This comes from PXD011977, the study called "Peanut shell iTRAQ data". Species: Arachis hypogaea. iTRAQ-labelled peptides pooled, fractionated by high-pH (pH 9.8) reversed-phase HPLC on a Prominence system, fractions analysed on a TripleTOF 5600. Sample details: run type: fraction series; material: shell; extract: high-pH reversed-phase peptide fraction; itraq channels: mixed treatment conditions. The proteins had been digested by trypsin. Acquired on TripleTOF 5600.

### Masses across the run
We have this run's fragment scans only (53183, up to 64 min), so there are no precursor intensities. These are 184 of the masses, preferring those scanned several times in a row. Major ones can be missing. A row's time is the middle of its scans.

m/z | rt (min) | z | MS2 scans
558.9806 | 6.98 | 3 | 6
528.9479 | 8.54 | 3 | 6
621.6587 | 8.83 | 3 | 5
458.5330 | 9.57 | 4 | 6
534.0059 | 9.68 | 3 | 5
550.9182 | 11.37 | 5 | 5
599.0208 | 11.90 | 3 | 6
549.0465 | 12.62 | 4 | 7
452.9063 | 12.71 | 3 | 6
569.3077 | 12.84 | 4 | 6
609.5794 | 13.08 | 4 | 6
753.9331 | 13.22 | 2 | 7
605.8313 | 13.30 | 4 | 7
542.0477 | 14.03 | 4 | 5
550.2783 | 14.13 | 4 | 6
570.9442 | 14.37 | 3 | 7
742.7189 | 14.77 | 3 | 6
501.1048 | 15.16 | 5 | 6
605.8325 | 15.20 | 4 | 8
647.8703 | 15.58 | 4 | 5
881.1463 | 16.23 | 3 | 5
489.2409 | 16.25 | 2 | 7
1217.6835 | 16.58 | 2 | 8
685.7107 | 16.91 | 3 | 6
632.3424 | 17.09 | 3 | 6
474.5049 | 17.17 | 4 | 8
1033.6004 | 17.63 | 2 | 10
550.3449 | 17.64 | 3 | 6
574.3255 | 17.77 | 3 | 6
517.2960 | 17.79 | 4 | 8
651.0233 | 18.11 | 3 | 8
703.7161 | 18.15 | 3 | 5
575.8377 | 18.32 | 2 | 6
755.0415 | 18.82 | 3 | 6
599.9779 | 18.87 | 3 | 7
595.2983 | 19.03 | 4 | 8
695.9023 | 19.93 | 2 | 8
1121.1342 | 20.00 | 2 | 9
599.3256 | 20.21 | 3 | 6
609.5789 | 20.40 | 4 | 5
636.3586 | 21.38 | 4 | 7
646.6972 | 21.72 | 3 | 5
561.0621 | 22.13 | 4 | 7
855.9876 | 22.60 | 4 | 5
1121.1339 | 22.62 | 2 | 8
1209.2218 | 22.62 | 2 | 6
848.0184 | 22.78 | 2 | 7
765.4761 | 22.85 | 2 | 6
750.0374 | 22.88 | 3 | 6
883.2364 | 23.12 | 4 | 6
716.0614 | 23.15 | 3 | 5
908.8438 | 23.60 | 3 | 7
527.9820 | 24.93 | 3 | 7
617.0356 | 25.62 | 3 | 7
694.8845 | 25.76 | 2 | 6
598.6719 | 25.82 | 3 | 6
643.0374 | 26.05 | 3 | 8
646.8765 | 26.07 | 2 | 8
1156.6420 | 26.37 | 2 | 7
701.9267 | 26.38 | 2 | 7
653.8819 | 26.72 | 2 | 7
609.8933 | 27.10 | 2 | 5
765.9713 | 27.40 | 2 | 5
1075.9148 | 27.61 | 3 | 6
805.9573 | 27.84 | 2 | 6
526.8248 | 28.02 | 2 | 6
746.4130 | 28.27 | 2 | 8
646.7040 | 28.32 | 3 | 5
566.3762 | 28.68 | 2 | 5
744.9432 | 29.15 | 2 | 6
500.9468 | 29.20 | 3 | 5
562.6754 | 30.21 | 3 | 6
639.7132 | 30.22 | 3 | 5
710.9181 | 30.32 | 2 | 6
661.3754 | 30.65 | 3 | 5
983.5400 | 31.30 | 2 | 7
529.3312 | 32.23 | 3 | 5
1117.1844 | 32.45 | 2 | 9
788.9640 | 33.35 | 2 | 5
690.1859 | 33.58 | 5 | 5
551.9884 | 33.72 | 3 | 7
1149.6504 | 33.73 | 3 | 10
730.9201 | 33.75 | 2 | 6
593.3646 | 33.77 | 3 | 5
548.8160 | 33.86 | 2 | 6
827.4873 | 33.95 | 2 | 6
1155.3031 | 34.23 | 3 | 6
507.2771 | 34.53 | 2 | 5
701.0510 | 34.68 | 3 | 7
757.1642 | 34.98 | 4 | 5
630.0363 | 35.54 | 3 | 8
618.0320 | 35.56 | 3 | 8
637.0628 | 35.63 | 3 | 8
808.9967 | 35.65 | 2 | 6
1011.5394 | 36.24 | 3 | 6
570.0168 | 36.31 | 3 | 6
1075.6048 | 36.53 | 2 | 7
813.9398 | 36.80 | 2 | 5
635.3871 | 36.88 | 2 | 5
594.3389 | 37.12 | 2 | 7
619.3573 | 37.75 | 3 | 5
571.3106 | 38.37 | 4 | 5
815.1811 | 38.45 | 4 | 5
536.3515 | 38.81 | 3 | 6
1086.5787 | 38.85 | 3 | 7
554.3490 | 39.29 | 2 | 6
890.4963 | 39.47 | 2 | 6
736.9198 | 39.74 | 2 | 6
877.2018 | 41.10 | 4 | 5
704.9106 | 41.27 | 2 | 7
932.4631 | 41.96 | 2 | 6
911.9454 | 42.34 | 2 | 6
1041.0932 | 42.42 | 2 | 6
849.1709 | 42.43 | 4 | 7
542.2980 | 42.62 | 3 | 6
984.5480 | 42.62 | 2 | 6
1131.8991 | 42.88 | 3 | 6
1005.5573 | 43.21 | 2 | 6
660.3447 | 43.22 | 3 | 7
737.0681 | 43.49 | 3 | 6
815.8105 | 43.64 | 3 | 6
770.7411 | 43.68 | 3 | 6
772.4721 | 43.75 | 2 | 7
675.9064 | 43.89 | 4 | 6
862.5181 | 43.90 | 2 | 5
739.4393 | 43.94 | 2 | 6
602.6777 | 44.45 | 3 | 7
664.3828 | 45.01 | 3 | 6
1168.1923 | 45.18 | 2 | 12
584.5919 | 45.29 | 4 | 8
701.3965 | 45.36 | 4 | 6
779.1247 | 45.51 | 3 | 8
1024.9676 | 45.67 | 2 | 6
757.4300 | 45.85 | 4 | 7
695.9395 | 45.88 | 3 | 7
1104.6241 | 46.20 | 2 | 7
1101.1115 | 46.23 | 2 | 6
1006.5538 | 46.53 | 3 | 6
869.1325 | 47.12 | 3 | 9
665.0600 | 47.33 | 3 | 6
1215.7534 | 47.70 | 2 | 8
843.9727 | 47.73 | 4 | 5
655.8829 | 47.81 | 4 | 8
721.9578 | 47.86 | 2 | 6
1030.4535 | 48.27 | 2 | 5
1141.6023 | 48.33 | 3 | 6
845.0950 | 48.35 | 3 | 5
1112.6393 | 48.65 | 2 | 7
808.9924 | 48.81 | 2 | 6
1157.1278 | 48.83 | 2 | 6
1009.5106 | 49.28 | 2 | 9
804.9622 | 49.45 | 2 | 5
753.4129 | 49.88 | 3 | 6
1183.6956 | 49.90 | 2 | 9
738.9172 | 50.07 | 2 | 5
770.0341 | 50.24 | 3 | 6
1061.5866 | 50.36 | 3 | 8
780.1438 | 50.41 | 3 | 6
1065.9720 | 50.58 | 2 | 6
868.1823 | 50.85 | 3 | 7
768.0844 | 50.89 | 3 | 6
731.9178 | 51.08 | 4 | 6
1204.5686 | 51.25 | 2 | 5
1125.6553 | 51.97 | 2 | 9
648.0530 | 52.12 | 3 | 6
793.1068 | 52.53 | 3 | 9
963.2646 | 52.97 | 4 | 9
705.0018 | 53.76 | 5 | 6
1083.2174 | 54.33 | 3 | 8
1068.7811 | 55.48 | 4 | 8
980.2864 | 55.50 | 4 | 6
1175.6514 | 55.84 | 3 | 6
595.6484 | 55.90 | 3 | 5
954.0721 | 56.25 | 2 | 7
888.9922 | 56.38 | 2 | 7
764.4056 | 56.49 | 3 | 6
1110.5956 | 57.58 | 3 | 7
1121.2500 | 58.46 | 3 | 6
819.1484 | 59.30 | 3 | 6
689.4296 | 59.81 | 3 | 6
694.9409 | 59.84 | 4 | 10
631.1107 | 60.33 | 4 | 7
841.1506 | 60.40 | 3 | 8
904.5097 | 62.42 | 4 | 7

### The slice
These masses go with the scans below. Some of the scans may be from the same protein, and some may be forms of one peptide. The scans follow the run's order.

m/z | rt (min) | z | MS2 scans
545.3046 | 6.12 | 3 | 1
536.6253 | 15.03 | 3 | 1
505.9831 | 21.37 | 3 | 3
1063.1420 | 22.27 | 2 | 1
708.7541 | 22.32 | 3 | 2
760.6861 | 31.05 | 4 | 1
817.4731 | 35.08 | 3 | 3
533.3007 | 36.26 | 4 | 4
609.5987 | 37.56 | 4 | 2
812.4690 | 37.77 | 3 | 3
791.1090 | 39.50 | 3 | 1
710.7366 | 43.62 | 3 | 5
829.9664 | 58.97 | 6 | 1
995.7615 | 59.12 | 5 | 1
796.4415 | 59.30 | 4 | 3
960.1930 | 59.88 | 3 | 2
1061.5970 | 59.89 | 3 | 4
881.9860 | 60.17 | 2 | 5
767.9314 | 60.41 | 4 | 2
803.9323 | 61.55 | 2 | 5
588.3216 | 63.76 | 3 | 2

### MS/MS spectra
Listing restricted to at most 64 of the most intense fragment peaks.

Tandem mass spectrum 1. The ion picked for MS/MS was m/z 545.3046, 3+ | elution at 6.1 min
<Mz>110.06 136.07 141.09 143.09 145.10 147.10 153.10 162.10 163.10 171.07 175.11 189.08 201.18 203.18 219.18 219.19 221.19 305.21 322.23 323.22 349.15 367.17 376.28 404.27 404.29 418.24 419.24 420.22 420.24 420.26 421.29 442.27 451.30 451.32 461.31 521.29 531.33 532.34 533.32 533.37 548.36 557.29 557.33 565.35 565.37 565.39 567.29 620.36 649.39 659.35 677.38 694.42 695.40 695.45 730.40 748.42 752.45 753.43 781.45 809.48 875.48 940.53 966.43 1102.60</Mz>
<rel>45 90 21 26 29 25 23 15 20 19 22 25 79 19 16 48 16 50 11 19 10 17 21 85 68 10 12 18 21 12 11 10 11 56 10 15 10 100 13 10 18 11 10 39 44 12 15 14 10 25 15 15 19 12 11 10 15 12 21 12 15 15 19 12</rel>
Top candidate: (itraq8)-VQYGTSENK(itraq8) [0.99]
Ion assignments: 451.32 = y1 +K(itraq8); 565.37 = y2 +N; 694.42 = y3 +E; 781.45 = y4 +S; 1102.60 = y7 +YGT; 404.29 = b1 +(itraq8)-V; 532.34 = b2 +Q; 695.40 = b3 +Y; 752.45 = b4 +G; 940.53 = b6 +TS; 677.38 = b3-H2O; 376.28 = a1; 349.15 = internal-QYG

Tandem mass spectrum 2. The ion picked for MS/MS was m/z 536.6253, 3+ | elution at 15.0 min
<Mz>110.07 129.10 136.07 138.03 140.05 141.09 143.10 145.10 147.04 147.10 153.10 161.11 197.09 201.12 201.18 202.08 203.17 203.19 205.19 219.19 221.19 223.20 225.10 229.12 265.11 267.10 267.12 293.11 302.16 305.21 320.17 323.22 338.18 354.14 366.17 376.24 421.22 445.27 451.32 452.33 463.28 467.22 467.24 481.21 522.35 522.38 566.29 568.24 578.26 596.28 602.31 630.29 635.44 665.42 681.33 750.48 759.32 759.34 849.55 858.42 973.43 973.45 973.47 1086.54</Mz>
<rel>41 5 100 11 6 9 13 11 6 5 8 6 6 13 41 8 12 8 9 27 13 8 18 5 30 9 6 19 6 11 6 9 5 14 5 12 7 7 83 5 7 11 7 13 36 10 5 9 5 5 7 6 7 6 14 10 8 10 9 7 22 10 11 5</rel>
Top candidate: YELSHEVDLAK(itraq8) [0.99]
Ion assignments: 451.32 = y1 +K(itraq8); 522.35 = y2 +A; 635.44 = y3 +L; 849.55 = y5 +VD; 293.11 = b2 +YE; 630.29 = b5 +LSH; 759.34 = b6 +E; 973.43 = b8 +VD; 265.11 = a2; 354.14 = internal-SHE; 467.22 = internal-ELSH; 481.21 = internal-HEVD

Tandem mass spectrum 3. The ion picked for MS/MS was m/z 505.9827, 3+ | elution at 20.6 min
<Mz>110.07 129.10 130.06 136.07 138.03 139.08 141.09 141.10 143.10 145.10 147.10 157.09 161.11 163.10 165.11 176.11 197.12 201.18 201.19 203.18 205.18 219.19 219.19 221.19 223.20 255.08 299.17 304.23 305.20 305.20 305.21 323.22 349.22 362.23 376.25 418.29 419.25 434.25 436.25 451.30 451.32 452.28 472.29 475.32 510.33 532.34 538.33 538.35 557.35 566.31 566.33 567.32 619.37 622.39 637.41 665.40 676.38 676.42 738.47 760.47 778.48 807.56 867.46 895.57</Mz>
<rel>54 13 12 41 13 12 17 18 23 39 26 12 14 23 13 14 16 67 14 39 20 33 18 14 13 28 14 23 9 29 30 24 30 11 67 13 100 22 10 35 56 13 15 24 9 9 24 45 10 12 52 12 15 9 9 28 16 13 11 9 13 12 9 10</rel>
Top candidate: (itraq8)-NFVLTVSK(itraq8) [0.95]
Ion assignments: 451.32 = y1 +K(itraq8); 538.35 = y2 +S; 637.41 = y3 +V; 738.47 = y4 +T; 419.25 = b1 +(itraq8)-N; 566.33 = b2 +F; 665.40 = b3 +V; 778.48 = b4 +L; 760.47 = b4-H2O; 538.33 = a2; 305.21 = cleaved tag

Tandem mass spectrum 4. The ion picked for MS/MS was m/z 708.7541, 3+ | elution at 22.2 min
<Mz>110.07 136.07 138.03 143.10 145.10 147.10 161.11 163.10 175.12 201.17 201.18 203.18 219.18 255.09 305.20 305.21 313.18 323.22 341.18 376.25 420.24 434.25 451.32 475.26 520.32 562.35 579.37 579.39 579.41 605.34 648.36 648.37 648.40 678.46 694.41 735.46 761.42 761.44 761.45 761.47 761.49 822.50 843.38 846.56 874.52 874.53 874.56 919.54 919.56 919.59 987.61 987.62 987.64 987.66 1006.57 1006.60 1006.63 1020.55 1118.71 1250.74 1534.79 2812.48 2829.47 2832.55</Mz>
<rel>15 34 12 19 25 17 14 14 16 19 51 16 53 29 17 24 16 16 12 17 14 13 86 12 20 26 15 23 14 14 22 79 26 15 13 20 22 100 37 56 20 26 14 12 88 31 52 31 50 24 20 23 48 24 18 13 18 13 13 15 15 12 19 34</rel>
Top candidate: (itraq8)-SQQLILMSPSGVQK(itraq8) [0.99]
Ion assignments: 451.32 = y1 +K(itraq8); 579.37 = y2 +Q; 678.46 = y3 +V; 735.46 = y4 +G; 822.50 = y5 +S; 919.56 = y6 +P; 1006.57 = y7 +S; 648.36 = b3 +(itraq8)-SQQ; 761.45 = b4 +L; 874.53 = b5 +I; 987.62 = b6 +L; 562.35 = y2-NH3; 341.18 = internal-PSGV; 305.21 = cleaved tag

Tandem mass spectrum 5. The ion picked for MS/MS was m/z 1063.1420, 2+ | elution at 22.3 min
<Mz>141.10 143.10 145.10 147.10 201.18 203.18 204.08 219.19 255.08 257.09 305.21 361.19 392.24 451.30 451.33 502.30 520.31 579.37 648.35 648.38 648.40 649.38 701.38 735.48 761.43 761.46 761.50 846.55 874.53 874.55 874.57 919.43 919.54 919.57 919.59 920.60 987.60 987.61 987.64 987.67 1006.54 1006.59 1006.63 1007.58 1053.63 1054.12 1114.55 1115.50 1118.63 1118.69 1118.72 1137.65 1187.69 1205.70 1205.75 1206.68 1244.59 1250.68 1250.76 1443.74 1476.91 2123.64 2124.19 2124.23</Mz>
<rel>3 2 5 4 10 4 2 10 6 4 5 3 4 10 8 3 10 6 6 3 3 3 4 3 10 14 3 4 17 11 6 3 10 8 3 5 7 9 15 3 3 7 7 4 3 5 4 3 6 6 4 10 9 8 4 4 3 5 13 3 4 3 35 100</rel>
Top candidate: (itraq8)-SQQLILMSPSGVQK(itraq8) selected as M+1 [0.99]
Ion assignments: 579.37 = y2 +QK(itraq8); 735.48 = y4 +GV; 919.54 = y6 +PS; 1006.59 = y7 +S; 1137.65 = y8 +M; 1250.68 = y9 +L; 392.24 = b1 +(itraq8)-S; 520.31 = b2 +Q; 648.35 = b3 +Q; 761.46 = b4 +L; 874.53 = b5 +I; 987.61 = b6 +L; 1118.63 = b7 +M; 1205.70 = b8 +S; 502.30 = b2-H2O; 1187.69 = b8-H2O; 1053.63 = parent-H2O^2; 1054.12 = parent-NH3^2; 2124.23 = parent

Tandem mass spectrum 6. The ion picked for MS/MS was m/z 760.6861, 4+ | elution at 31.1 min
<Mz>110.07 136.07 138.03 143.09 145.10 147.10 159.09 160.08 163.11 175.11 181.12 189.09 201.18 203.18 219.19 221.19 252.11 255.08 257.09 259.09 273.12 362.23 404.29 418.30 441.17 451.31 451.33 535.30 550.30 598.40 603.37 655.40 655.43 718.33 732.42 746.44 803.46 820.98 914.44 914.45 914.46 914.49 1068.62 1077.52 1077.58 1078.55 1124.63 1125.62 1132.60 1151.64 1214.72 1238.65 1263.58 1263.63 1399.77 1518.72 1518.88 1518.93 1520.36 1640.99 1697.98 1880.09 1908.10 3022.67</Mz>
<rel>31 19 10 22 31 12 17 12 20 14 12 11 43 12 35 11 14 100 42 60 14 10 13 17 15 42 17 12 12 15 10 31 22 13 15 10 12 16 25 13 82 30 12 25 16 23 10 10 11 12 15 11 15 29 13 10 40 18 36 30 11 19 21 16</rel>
Top candidate: (itraq8)-GAGLEAVISIRPGN(deam)GPLPENHGFK(itraq8) [0.85]
Ion assignments: 451.31 = y1 +K(itraq8); 598.40 = y2 +F; 655.40 = y3 +G; 1132.60 = y7; 1399.77 = y10 +GPL; 603.37 = b4; 732.42 = b5 +E; 803.46 = b6 +A; 820.98 = b14^2; 1697.98 = b15 +G; 1908.10 = b17 +PL; 1124.63 = b20^2 +PEN; 1520.36 = parent^2

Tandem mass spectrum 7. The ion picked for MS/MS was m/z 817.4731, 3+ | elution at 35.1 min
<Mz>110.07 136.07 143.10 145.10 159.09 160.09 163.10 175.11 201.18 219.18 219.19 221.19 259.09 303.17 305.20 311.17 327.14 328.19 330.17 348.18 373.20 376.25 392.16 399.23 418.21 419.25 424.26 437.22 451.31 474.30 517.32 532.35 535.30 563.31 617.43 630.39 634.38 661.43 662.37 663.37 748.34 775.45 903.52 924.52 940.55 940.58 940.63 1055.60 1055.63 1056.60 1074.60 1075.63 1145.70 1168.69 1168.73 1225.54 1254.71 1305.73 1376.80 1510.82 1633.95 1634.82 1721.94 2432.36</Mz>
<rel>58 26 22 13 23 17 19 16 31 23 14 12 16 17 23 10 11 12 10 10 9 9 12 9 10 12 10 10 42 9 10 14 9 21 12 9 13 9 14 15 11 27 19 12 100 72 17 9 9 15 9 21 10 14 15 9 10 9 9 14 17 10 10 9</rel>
Top candidate: none found

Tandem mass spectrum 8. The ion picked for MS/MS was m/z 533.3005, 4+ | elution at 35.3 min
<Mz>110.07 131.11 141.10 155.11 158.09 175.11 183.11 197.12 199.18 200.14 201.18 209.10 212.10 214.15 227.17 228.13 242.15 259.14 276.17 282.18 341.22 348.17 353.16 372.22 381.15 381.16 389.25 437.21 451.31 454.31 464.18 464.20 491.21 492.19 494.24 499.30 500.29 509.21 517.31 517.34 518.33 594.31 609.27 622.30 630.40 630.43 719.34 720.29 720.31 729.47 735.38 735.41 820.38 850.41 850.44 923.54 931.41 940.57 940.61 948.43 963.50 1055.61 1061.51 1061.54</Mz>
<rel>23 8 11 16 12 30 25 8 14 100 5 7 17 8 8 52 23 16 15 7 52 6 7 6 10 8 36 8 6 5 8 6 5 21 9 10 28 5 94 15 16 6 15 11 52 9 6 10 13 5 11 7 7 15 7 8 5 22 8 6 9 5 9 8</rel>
Top candidate: NLILQGDAHIDPNVLQLTR [0.99]
Ion assignments: 276.17 = y2 +TR; 389.25 = y3 +L; 517.31 = y4 +Q; 630.40 = y5 +L; 729.47 = y6 +V; 940.57 = y8 +PN; 228.13 = b2 +NL; 341.22 = b3 +I; 454.31 = b4 +L; 259.14 = y2-NH3; 372.22 = y3-NH3; 499.30 = y4-H2O; 500.29 = y4-NH3; 923.54 = y8-NH3; 200.14 = a2; 242.15 = internal-LQ

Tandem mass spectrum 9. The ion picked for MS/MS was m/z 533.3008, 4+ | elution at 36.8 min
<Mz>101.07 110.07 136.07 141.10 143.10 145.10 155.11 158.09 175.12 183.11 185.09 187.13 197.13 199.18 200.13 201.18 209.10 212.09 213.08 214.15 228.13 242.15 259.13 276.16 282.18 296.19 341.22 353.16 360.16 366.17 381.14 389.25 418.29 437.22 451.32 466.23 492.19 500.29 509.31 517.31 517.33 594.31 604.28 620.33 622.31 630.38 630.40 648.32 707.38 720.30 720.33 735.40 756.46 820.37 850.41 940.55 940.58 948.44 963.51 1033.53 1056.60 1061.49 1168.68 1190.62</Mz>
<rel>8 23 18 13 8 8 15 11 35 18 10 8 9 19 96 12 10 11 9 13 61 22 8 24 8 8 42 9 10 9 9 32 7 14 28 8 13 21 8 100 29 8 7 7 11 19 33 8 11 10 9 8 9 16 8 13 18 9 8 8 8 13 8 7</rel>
The same precursor as scan 8. Recurring here: that scan's b2, b3, y2, y3, y4 and y5.
Top candidate: NLILQGDAHIDPNVLQLTR [0.90]
Ion assignments: 276.16 = y2 +TR; 389.25 = y3 +L; 517.31 = y4 +Q; 630.40 = y5 +L; 940.55 = y8 +PNV; 1168.68 = y10 +ID; 228.13 = b2 +NL; 341.22 = b3 +I; 1190.62 = b11; 500.29 = y4-NH3; 366.17 = internal-HID; 437.22 = internal-DAHI

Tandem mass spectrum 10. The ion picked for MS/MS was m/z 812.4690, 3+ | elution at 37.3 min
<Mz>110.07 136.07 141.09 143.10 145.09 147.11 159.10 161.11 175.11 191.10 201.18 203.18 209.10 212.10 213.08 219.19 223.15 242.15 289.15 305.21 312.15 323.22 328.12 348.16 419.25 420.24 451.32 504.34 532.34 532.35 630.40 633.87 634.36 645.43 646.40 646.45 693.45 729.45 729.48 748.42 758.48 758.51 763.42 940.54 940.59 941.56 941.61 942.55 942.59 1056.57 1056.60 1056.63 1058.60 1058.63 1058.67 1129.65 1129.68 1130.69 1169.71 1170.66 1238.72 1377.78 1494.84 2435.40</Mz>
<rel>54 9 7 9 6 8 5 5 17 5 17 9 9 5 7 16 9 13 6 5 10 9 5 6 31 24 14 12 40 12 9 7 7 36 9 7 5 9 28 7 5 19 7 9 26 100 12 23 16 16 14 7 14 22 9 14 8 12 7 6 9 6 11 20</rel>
Top candidate: (itraq8)-NLILQGDAHIDPN(deam)VLQLTR [0.95]
Ion assignments: 630.40 = y5; 729.45 = y6 +V; 941.56 = y8 +PN(deam); 1056.57 = y9 +D; 419.25 = b1 +(itraq8)-N; 532.34 = b2 +L; 645.43 = b3 +I; 758.51 = b4 +L; 1058.60 = b7 +QGD; 1129.65 = b8 +A; 1494.84 = b11 +HID; 504.34 = a2; 328.12 = internal-DPN(deam)

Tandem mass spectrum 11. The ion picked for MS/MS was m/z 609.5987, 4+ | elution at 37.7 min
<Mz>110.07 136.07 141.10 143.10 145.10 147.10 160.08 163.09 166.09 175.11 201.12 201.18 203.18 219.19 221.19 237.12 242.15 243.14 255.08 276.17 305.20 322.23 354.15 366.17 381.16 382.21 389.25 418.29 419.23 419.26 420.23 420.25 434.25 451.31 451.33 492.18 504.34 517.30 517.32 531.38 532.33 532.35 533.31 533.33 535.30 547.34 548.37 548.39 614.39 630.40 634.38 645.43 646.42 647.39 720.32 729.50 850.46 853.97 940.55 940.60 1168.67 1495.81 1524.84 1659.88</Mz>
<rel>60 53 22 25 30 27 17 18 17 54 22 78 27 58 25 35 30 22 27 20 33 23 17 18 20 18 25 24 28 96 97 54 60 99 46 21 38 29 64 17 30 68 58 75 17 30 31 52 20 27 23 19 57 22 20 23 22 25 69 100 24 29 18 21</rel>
Relative to scan 9, this peptide measures about 305.19 Da heavier. Recurring here: that scan's y2, y3, y4, y5, y8 and y10. Shifted by that mass: that scan's b2 to 533.33, b3 to 646.42, b11 to 1495.81.
Top candidate: (itraq8)-N(deam)LILQGDAHIDPNVLQLTR [0.80]; (itraq8)-NLILQ(deam)GDAHIDPNVLQLTR [0.10]
Localization is not certain.
Ion assignments for the first candidate: 276.17 = y2 +TR; 389.25 = y3 +L; 517.32 = y4 +Q; 630.40 = y5 +L; 940.55 = y8 +PNV; 1168.67 = y10 +ID; 420.23 = b1 +(itraq8)-N(deam); 533.33 = b2 +L; 646.42 = b3 +I; 1495.81 = b11; 853.97 = b13^2 +PN; 381.16 = internal-GDAH

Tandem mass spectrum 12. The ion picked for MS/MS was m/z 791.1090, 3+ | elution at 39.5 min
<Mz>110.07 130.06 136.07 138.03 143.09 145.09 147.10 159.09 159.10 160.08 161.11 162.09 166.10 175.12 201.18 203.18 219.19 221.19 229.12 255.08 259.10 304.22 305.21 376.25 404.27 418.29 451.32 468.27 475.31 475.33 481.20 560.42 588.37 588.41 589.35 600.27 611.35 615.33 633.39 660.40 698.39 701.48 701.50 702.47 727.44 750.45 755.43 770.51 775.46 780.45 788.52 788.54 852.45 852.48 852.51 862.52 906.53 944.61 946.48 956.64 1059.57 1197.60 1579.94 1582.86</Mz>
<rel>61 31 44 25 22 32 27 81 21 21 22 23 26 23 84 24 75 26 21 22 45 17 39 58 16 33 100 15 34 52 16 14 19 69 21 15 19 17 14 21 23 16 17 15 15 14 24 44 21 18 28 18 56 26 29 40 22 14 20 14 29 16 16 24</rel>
Top candidate: (itraq8)-AVIISWVTTDEPGSC(cam)K(itraq8) [0.99]
Ion assignments: 451.32 = y1 +K(itraq8); 611.35 = y2 +C(cam); 698.39 = y3 +S; 852.45 = y5 +PG; 376.25 = b1 +(itraq8)-A; 475.31 = b2 +V; 588.41 = b3 +I; 701.48 = b4 +I; 788.52 = b5 +S; 770.51 = b5-H2O; 305.21 = cleaved tag

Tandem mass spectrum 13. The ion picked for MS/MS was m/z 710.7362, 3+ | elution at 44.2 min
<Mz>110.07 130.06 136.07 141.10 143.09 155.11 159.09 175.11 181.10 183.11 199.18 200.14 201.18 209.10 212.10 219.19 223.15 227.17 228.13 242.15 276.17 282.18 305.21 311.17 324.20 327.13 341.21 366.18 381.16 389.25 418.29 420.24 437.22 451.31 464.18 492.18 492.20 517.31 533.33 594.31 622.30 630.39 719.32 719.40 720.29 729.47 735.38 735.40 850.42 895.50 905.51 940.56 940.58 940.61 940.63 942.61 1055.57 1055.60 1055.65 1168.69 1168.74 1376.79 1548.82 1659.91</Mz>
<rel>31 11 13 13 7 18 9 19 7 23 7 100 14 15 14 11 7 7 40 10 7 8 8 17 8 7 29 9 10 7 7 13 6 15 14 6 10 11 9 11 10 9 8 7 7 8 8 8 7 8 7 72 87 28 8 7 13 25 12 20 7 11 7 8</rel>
Same neutral mass as scan 9, in a different charge state, but 7 min later. Shared peaks include that scan's b2, b3, y2, y3, y4, y5, y8 and y10.
Top candidate: NLILQGDAHIDPNVLQLTR [0.99]
Ion assignments: 276.17 = y2 +TR; 389.25 = y3 +L; 517.31 = y4 +Q; 630.39 = y5 +L; 729.47 = y6 +V; 940.56 = y8 +PN; 1055.57 = y9 +D; 1168.69 = y10 +I; 1376.79 = y12 +AH; 1548.82 = y14 +GD; 895.50 = y16^2 +LQ; 228.13 = b2 +NL; 341.21 = b3 +I; 324.20 = b3-NH3; 200.14 = a2; 366.18 = internal-HID; 437.22 = internal-DAHI

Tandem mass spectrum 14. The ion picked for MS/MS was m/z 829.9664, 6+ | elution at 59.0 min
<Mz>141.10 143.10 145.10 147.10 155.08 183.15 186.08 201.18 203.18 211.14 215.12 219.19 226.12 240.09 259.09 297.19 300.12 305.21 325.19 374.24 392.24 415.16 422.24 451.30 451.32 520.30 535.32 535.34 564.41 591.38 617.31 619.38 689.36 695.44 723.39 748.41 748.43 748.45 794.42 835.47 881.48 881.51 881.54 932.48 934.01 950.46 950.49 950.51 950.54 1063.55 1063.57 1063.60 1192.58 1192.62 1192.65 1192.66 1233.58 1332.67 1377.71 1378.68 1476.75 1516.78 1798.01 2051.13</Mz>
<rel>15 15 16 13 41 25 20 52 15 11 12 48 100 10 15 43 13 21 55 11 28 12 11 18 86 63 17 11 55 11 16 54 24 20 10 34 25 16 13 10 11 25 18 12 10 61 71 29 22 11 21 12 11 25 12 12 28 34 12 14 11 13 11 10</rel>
Top candidate: (itraq8)-SQVESDLEQGVPGAVPIPSDDAGK(itraq8)EEVIAALVANVDAMIK(itraq8) [0.90]
Ion assignments: 451.32 = y1 +K(itraq8); 564.41 = y2 +I; 695.44 = y3 +M; 881.51 = y5 +DA; 392.24 = b1 +(itraq8)-S; 520.30 = b2 +Q; 619.38 = b3 +V; 748.41 = b4 +E; 950.46 = b6 +SD; 1063.55 = b7 +L; 1192.58 = b8 +E; 1476.75 = b11 +QGV; 591.38 = a3; 226.12 = internal-PGA; 300.12 = internal-PSD; 325.19 = internal-VPGA; 535.32 = internal-PGAVPI; 305.21 = cleaved tag

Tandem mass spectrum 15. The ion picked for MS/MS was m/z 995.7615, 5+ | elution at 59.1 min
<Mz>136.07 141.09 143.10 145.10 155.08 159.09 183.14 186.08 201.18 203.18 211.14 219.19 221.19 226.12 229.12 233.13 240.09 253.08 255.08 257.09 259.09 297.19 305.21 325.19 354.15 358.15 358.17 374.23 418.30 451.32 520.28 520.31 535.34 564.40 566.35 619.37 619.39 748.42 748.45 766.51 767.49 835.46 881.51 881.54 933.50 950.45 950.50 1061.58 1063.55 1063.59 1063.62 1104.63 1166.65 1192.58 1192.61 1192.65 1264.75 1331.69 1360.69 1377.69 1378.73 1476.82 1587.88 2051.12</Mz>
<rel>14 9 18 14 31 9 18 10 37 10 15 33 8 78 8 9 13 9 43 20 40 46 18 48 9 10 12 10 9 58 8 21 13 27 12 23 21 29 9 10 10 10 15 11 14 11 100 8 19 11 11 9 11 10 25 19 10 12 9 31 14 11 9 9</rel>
Same neutral mass as scan 14, at another charge and at about the same time. Shared peaks include scan 14's b2, b3, b4, b7, y1, y2 and y5.
Top candidate: (itraq8)-SQVESDLEQGVPGAVPIPSDDAGK(itraq8)EEVIAALVANVDAMIK(itraq8) [0.90]
Ion assignments: 451.32 = y1 +K(itraq8); 564.40 = y2 +I; 881.51 = y5 +DAM; 1264.75 = y9; 1587.88 = y25^2; 520.31 = b2 +(itraq8)-SQ; 619.37 = b3 +V; 748.42 = b4 +E; 835.46 = b5 +S; 1063.55 = b7 +DL; 1192.61 = b8 +E; 1377.69 = b10 +QG; 325.19 = internal-VPGA; 305.21 = cleaved tag

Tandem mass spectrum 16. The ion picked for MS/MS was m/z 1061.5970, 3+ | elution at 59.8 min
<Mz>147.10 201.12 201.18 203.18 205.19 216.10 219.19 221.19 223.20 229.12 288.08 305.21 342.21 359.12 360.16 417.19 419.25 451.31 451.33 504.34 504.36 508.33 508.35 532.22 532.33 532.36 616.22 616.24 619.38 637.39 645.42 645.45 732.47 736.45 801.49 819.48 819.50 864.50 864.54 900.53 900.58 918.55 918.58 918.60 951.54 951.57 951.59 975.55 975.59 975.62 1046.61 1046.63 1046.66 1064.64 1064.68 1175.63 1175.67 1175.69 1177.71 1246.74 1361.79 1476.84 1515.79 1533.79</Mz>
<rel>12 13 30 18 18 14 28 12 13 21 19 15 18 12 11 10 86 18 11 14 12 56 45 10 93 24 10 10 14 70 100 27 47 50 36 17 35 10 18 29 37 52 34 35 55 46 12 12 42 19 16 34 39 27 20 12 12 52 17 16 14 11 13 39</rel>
Top candidate: (itraq8)-NILSSVGAEADDGMIDLLLSQVEGK(itraq8) [0.99]
Ion assignments: 451.31 = y1 +K(itraq8); 637.39 = y3 +EG; 736.45 = y4 +V; 864.50 = y5 +Q; 951.54 = y6 +S; 1064.64 = y7 +L; 1177.71 = y8 +L; 419.25 = b1 +(itraq8)-N; 532.33 = b2 +I; 645.42 = b3 +L; 732.47 = b4 +S; 819.48 = b5 +S; 918.55 = b6 +V; 975.59 = b7 +G; 1046.61 = b8 +A; 1175.67 = b9 +E; 1533.79 = b13; 619.38 = y3-H2O; 801.49 = b5-H2O; 900.53 = b6-H2O; 1515.79 = b13-H2O; 504.34 = a2; 201.12 = internal-LS; 342.21 = internal-IDL; 359.12 = internal-ADDG; 360.16 = internal-MID

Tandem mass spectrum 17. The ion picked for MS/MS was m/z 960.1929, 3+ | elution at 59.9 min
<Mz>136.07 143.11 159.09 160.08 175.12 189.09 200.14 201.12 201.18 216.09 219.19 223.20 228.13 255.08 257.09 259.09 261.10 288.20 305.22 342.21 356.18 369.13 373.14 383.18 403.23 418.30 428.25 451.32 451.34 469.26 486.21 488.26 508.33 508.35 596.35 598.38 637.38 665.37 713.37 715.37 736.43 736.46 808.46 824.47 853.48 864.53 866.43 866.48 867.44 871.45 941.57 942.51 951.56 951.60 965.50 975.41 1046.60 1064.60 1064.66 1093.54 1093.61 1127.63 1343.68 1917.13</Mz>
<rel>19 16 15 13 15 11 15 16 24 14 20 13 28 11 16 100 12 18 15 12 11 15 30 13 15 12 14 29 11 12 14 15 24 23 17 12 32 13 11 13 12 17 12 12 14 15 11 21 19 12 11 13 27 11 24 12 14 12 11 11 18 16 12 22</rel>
Compared with scan 16, this peptide measures about 304.21 Da lighter. Recurring here: scan 16's y1, y3, y4 and y6. Shifted by that mass: that scan's b4 to 428.25, b9 to 871.45.
Top candidate: NILSSVGAEADDGMIDLLLSQVEGK(itraq8) [0.90]
Ion assignments: 451.32 = y1 +K(itraq8); 508.33 = y2 +G; 637.38 = y3 +E; 736.46 = y4 +V; 951.56 = y6 +SQ; 228.13 = b2 +NI; 428.25 = b4 +LS; 871.45 = b9; 942.51 = b10 +A; 1046.60 = y7-H2O; 596.35 = b6-H2O; 200.14 = a2; 305.22 = cleaved tag

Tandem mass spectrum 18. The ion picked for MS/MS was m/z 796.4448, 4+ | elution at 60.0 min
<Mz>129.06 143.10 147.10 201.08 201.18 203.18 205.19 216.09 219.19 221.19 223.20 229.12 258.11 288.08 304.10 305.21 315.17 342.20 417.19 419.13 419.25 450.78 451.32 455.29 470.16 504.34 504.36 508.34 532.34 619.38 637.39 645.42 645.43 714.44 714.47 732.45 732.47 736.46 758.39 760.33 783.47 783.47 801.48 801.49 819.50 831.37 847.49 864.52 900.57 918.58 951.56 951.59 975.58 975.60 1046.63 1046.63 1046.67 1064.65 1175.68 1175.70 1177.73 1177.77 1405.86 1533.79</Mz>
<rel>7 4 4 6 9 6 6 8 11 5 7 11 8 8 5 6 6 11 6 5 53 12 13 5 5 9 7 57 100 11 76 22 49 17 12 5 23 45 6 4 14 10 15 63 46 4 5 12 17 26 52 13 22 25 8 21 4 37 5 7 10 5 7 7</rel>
The same neutral mass as scan 16, at another charge and at about the same time. The peaks in common include scan 16's b9, b13, y1, y3, y4, y6, y7 and y8.
Top candidate: (itraq8)-NILSSVGAEADDGMIDLLLSQVEGK(itraq8) [0.99]
Ion assignments: 451.32 = y1 +K(itraq8); 508.34 = y2 +G; 637.39 = y3 +E; 736.46 = y4 +V; 864.52 = y5 +Q; 951.56 = y6 +S; 1064.65 = y7 +L; 1177.73 = y8 +L; 1405.86 = y10 +DL; 419.25 = b1 +(itraq8)-N; 532.34 = b2 +I; 645.42 = b3 +L; 732.45 = b4 +S; 819.50 = b5 +S; 918.58 = b6 +V; 975.58 = b7 +G; 1046.63 = b8 +A; 1175.68 = b9 +E; 1533.79 = b13; 619.38 = y3-H2O; 847.49 = y5-NH3; 714.44 = b4-H2O; 801.48 = b5-H2O; 900.57 = b6-H2O; 504.34 = a2; 288.08 = internal-DDG; 417.19 = internal-DGMI; 419.13 = internal-DDGM; 455.29 = internal-IDLL

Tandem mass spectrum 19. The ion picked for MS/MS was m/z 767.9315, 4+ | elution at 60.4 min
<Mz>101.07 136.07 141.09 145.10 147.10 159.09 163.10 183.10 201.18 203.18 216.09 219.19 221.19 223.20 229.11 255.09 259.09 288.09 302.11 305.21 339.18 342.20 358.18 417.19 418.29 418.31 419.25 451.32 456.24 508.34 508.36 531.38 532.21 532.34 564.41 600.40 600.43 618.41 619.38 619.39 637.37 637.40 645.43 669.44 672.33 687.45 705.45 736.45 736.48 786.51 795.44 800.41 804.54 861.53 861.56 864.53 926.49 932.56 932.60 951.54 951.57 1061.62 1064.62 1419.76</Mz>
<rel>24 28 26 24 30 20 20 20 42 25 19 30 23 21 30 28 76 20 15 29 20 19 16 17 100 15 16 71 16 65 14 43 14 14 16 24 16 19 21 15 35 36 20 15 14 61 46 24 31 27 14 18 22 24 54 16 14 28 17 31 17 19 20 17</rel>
Compared with scan 18, the neutral mass is about 114.05 Da lighter. Recurring here: scan 18's y1, y2, y4 and y6. Shifted by that mass: scan 18's b2 to 418.29 (b1 here), b4 to 618.41 (b3 here), b5 to 705.45 (b4 here), b7 to 861.53 (b6 here), b8 to 932.56 (b7 here).
Top candidate: (itraq8)-ILSSVGAEADDGMIDLLLSQVEGK(itraq8) [0.99]
Ion assignments: 451.32 = y1 +K(itraq8); 508.34 = y2 +G; 637.37 = y3 +E; 736.45 = y4 +V; 951.54 = y6 +SQ; 1064.62 = y7 +L; 418.29 = b1 +(itraq8)-I; 531.38 = b2 +L; 618.41 = b3 +S; 705.45 = b4 +S; 861.53 = b6 +VG; 932.56 = b7 +A; 1061.62 = b8 +E; 619.38 = y3-H2O; 637.40 = y9-NH3^2; 600.40 = b3-H2O; 687.45 = b4-H2O; 786.51 = b5-H2O; 342.20 = internal-IDL; 305.21 = cleaved tag

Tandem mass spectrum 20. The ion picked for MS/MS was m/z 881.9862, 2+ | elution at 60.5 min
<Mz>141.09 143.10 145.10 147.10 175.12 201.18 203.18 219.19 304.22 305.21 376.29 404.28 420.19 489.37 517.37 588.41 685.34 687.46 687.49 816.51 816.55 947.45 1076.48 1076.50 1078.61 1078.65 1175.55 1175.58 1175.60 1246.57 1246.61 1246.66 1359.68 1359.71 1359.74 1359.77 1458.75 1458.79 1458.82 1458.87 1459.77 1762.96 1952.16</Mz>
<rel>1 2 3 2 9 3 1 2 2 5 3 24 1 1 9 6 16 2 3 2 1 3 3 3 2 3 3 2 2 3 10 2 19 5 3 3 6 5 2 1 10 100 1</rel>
Top candidate: (itraq8)-VIAVEFDTFFDR [0.99]
Ion assignments: 685.34 = y5; 947.45 = y7 +FD; 1076.48 = y8 +E; 1175.55 = y9 +V; 1246.57 = y10 +A; 1359.68 = y11 +I; 404.28 = b1 +(itraq8)-V; 517.37 = b2 +I; 588.41 = b3 +A; 687.46 = b4 +V; 816.51 = b5 +E; 1078.61 = b7 +FD; 420.19 = y3-NH3; 376.29 = a1; 489.37 = a2

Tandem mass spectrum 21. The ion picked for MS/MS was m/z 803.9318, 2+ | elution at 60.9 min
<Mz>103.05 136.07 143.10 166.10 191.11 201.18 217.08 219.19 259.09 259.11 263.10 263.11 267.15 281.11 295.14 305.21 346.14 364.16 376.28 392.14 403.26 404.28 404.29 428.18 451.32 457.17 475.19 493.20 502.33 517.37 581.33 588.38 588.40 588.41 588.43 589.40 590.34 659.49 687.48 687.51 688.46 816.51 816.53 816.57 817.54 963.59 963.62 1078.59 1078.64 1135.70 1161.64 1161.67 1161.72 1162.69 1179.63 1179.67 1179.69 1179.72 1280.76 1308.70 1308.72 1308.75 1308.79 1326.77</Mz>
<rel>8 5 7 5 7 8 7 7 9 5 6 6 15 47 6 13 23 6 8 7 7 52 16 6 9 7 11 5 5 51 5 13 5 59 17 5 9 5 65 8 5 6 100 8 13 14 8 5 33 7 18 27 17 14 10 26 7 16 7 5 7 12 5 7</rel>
Compared with scan 20, the neutral mass is about 156.11 Da lighter. Recurring here: that scan's b1, b2, b3, b4, b5 and b7.
Top candidate: (itraq8)-VIAVEFDTFFD [0.99]
Ion assignments: 281.11 = y2 +FD; 428.18 = y3 +F; 404.28 = b1 +(itraq8)-V; 517.37 = b2 +I; 588.40 = b3 +A; 687.48 = b4 +V; 816.51 = b5 +E; 963.59 = b6 +F; 1078.59 = b7 +D; 1179.67 = b8 +T; 263.10 = y2-H2O; 1161.64 = b8-H2O; 1308.72 = b9-H2O; 376.28 = a1; 305.21 = cleaved tag

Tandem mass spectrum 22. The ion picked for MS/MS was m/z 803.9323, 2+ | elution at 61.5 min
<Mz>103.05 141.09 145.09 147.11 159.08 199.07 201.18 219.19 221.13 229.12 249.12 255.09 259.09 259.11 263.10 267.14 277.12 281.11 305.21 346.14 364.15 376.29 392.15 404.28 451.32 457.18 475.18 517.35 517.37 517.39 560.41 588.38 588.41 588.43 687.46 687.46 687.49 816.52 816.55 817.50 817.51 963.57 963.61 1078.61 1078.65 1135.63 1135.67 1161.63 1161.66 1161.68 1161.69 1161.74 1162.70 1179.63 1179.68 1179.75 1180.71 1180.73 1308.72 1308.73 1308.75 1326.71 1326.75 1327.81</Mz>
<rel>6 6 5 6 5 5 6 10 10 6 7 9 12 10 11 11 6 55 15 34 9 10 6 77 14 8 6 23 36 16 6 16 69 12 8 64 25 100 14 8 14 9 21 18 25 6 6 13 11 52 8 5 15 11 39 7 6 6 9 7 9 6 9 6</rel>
Same precursor as scan 21. Shared peaks include scan 21's b1, b2, b3, b4, b5, b7 and y2.
Top candidate: (itraq8)-VIAVEFDTFFD [0.99]
Ion assignments: 281.11 = y2 +FD; 404.28 = b1 +(itraq8)-V; 517.37 = b2 +I; 588.41 = b3 +A; 687.46 = b4 +V; 816.52 = b5 +E; 963.57 = b6 +F; 1078.61 = b7 +D; 1326.71 = b9 +TF; 263.10 = y2-H2O; 1161.66 = b8-H2O; 1308.72 = b9-H2O; 376.29 = a1; 560.41 = a3; 229.12 = internal-VE; 392.15 = internal-EFD

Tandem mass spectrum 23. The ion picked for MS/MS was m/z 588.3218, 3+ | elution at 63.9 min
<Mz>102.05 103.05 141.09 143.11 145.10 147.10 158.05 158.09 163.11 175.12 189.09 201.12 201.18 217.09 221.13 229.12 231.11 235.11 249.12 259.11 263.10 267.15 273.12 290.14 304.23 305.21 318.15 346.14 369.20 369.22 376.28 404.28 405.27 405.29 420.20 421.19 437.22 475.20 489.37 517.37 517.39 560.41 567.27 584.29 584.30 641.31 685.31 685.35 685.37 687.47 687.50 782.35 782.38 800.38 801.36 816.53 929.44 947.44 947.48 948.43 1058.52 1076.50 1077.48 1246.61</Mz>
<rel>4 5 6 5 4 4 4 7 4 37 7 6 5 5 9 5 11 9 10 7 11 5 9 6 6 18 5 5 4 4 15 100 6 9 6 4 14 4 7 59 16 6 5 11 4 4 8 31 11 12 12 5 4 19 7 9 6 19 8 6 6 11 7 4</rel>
Same neutral mass as scan 20, at another charge, but 3 min later. Recurring here: scan 20's b1, b2, b4, b5 and y7.
Top candidate: (itraq8)-VIAVEFDTFFDR [0.99]
Ion assignments: 175.12 = y1 +R; 290.14 = y2 +D; 437.22 = y3 +F; 584.29 = y4 +F; 800.38 = y6 +DT; 947.44 = y7 +F; 404.28 = b1 +(itraq8)-V; 517.37 = b2 +I; 687.47 = b4 +AV; 816.53 = b5 +E; 273.12 = y2-NH3; 420.20 = y3-NH3; 567.27 = y4-NH3; 782.35 = y6-H2O; 376.28 = a1; 489.37 = a2; 560.41 = a3; 263.10 = internal-FD

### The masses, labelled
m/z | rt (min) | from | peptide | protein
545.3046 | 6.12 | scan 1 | (itraq8)-VQYGTSENK(itraq8) | Purple acid phosphatase (A0A445EMV2)
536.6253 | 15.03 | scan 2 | YELSHEVDLAK(itraq8) | Legume lectin domain-containing protein (A0A445BCT0)
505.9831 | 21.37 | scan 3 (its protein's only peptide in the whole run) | (itraq8)-NFVLTVSK(itraq8) | glycerophosphodiester phosphodiesterase (A0A445EWP0) (rests on one peptide)
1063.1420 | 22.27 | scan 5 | (itraq8)-SQQLILMSPSGVQK(itraq8) selected as M+1 | Probable bifunctional methylthioribulose-1-phosphate dehydratase/enolase-phosphatase E1 (A0A445BZD9)
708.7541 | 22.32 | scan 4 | (itraq8)-SQQLILMSPSGVQK(itraq8) | Probable bifunctional methylthioribulose-1-phosphate dehydratase/enolase-phosphatase E1 (A0A445BZD9)
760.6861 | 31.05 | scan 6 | (itraq8)-GAGLEAVISIRPGN(deam)GPLPENHGFK(itraq8) | Probable bifunctional methylthioribulose-1-phosphate dehydratase/enolase-phosphatase E1 (A0A445BZD9)
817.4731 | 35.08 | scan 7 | unknown | -
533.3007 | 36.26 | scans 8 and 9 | NLILQGDAHIDPNVLQLTR | Legume lectin domain-containing protein (A0A445BCT0)
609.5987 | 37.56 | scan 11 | (itraq8)-N(deam)LILQGDAHIDPNVLQLTR (site uncertain) | Legume lectin domain-containing protein (A0A445BCT0)
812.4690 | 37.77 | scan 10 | (itraq8)-NLILQGDAHIDPN(deam)VLQLTR | Legume lectin domain-containing protein (A0A445BCT0)
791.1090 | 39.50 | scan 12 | (itraq8)-AVIISWVTTDEPGSC(cam)K(itraq8) | Purple acid phosphatase (A0A445EMV2)
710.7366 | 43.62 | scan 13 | NLILQGDAHIDPNVLQLTR | Legume lectin domain-containing protein (A0A445BCT0)
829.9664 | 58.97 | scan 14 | (itraq8)-SQVESDLEQGVPGAVPIPSDDAGK(itraq8)EEVIAALVANVDAMIK(itraq8) | Probable bifunctional methylthioribulose-1-phosphate dehydratase/enolase-phosphatase E1 (A0A445BZD9)
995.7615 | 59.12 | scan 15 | (itraq8)-SQVESDLEQGVPGAVPIPSDDAGK(itraq8)EEVIAALVANVDAMIK(itraq8) | Probable bifunctional methylthioribulose-1-phosphate dehydratase/enolase-phosphatase E1 (A0A445BZD9)
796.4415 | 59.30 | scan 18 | (itraq8)-NILSSVGAEADDGMIDLLLSQVEGK(itraq8) | 60S acidic ribosomal protein (A0A445EUK7)
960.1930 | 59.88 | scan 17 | NILSSVGAEADDGMIDLLLSQVEGK(itraq8) | 60S acidic ribosomal protein (A0A445EUK7)
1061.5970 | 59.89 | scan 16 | (itraq8)-NILSSVGAEADDGMIDLLLSQVEGK(itraq8) | 60S acidic ribosomal protein (A0A445EUK7)
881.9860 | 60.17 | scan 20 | (itraq8)-VIAVEFDTFFDR | Legume lectin domain-containing protein (A0A445BCT0)
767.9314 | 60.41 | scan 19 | (itraq8)-ILSSVGAEADDGMIDLLLSQVEGK(itraq8) | 60S acidic ribosomal protein (A0A445EUK7)
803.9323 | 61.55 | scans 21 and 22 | (itraq8)-VIAVEFDTFFD | Legume lectin domain-containing protein (A0A445BCT0)
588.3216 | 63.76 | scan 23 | (itraq8)-VIAVEFDTFFDR | Legume lectin domain-containing protein (A0A445BCT0)

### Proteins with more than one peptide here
- Scans 1 and 12: 2 peptides of Purple acid phosphatase (Ahy_A01g001269, A0A445EMV2). These scans cover residues 91-115 of its 499 residues.
- Scans 2, 8, 9, 10, 11, 13, 20, 21, 22 and 23: 4 peptides of Legume lectin domain-containing protein (Ahy_A09g041451, A0A445BCT0). These scans cover residues 42-60, 146-157 and 217-227 of its 278 residues.
- Scans 4, 5, 6, 14 and 15: 3 peptides of Probable bifunctional methylthioribulose-1-phosphate dehydratase/enolase-phosphatase E1 (Ahy_A08g040279, A0A445BZD9). These scans cover residues 64-77, 331-370 and 491-514 of its 522 residues.
- Scans 16, 17, 18 and 19: 2 peptides of 60S acidic ribosomal protein (Ahy_A01g004004, A0A445EUK7). These scans cover residues 25-49 of its 113 residues.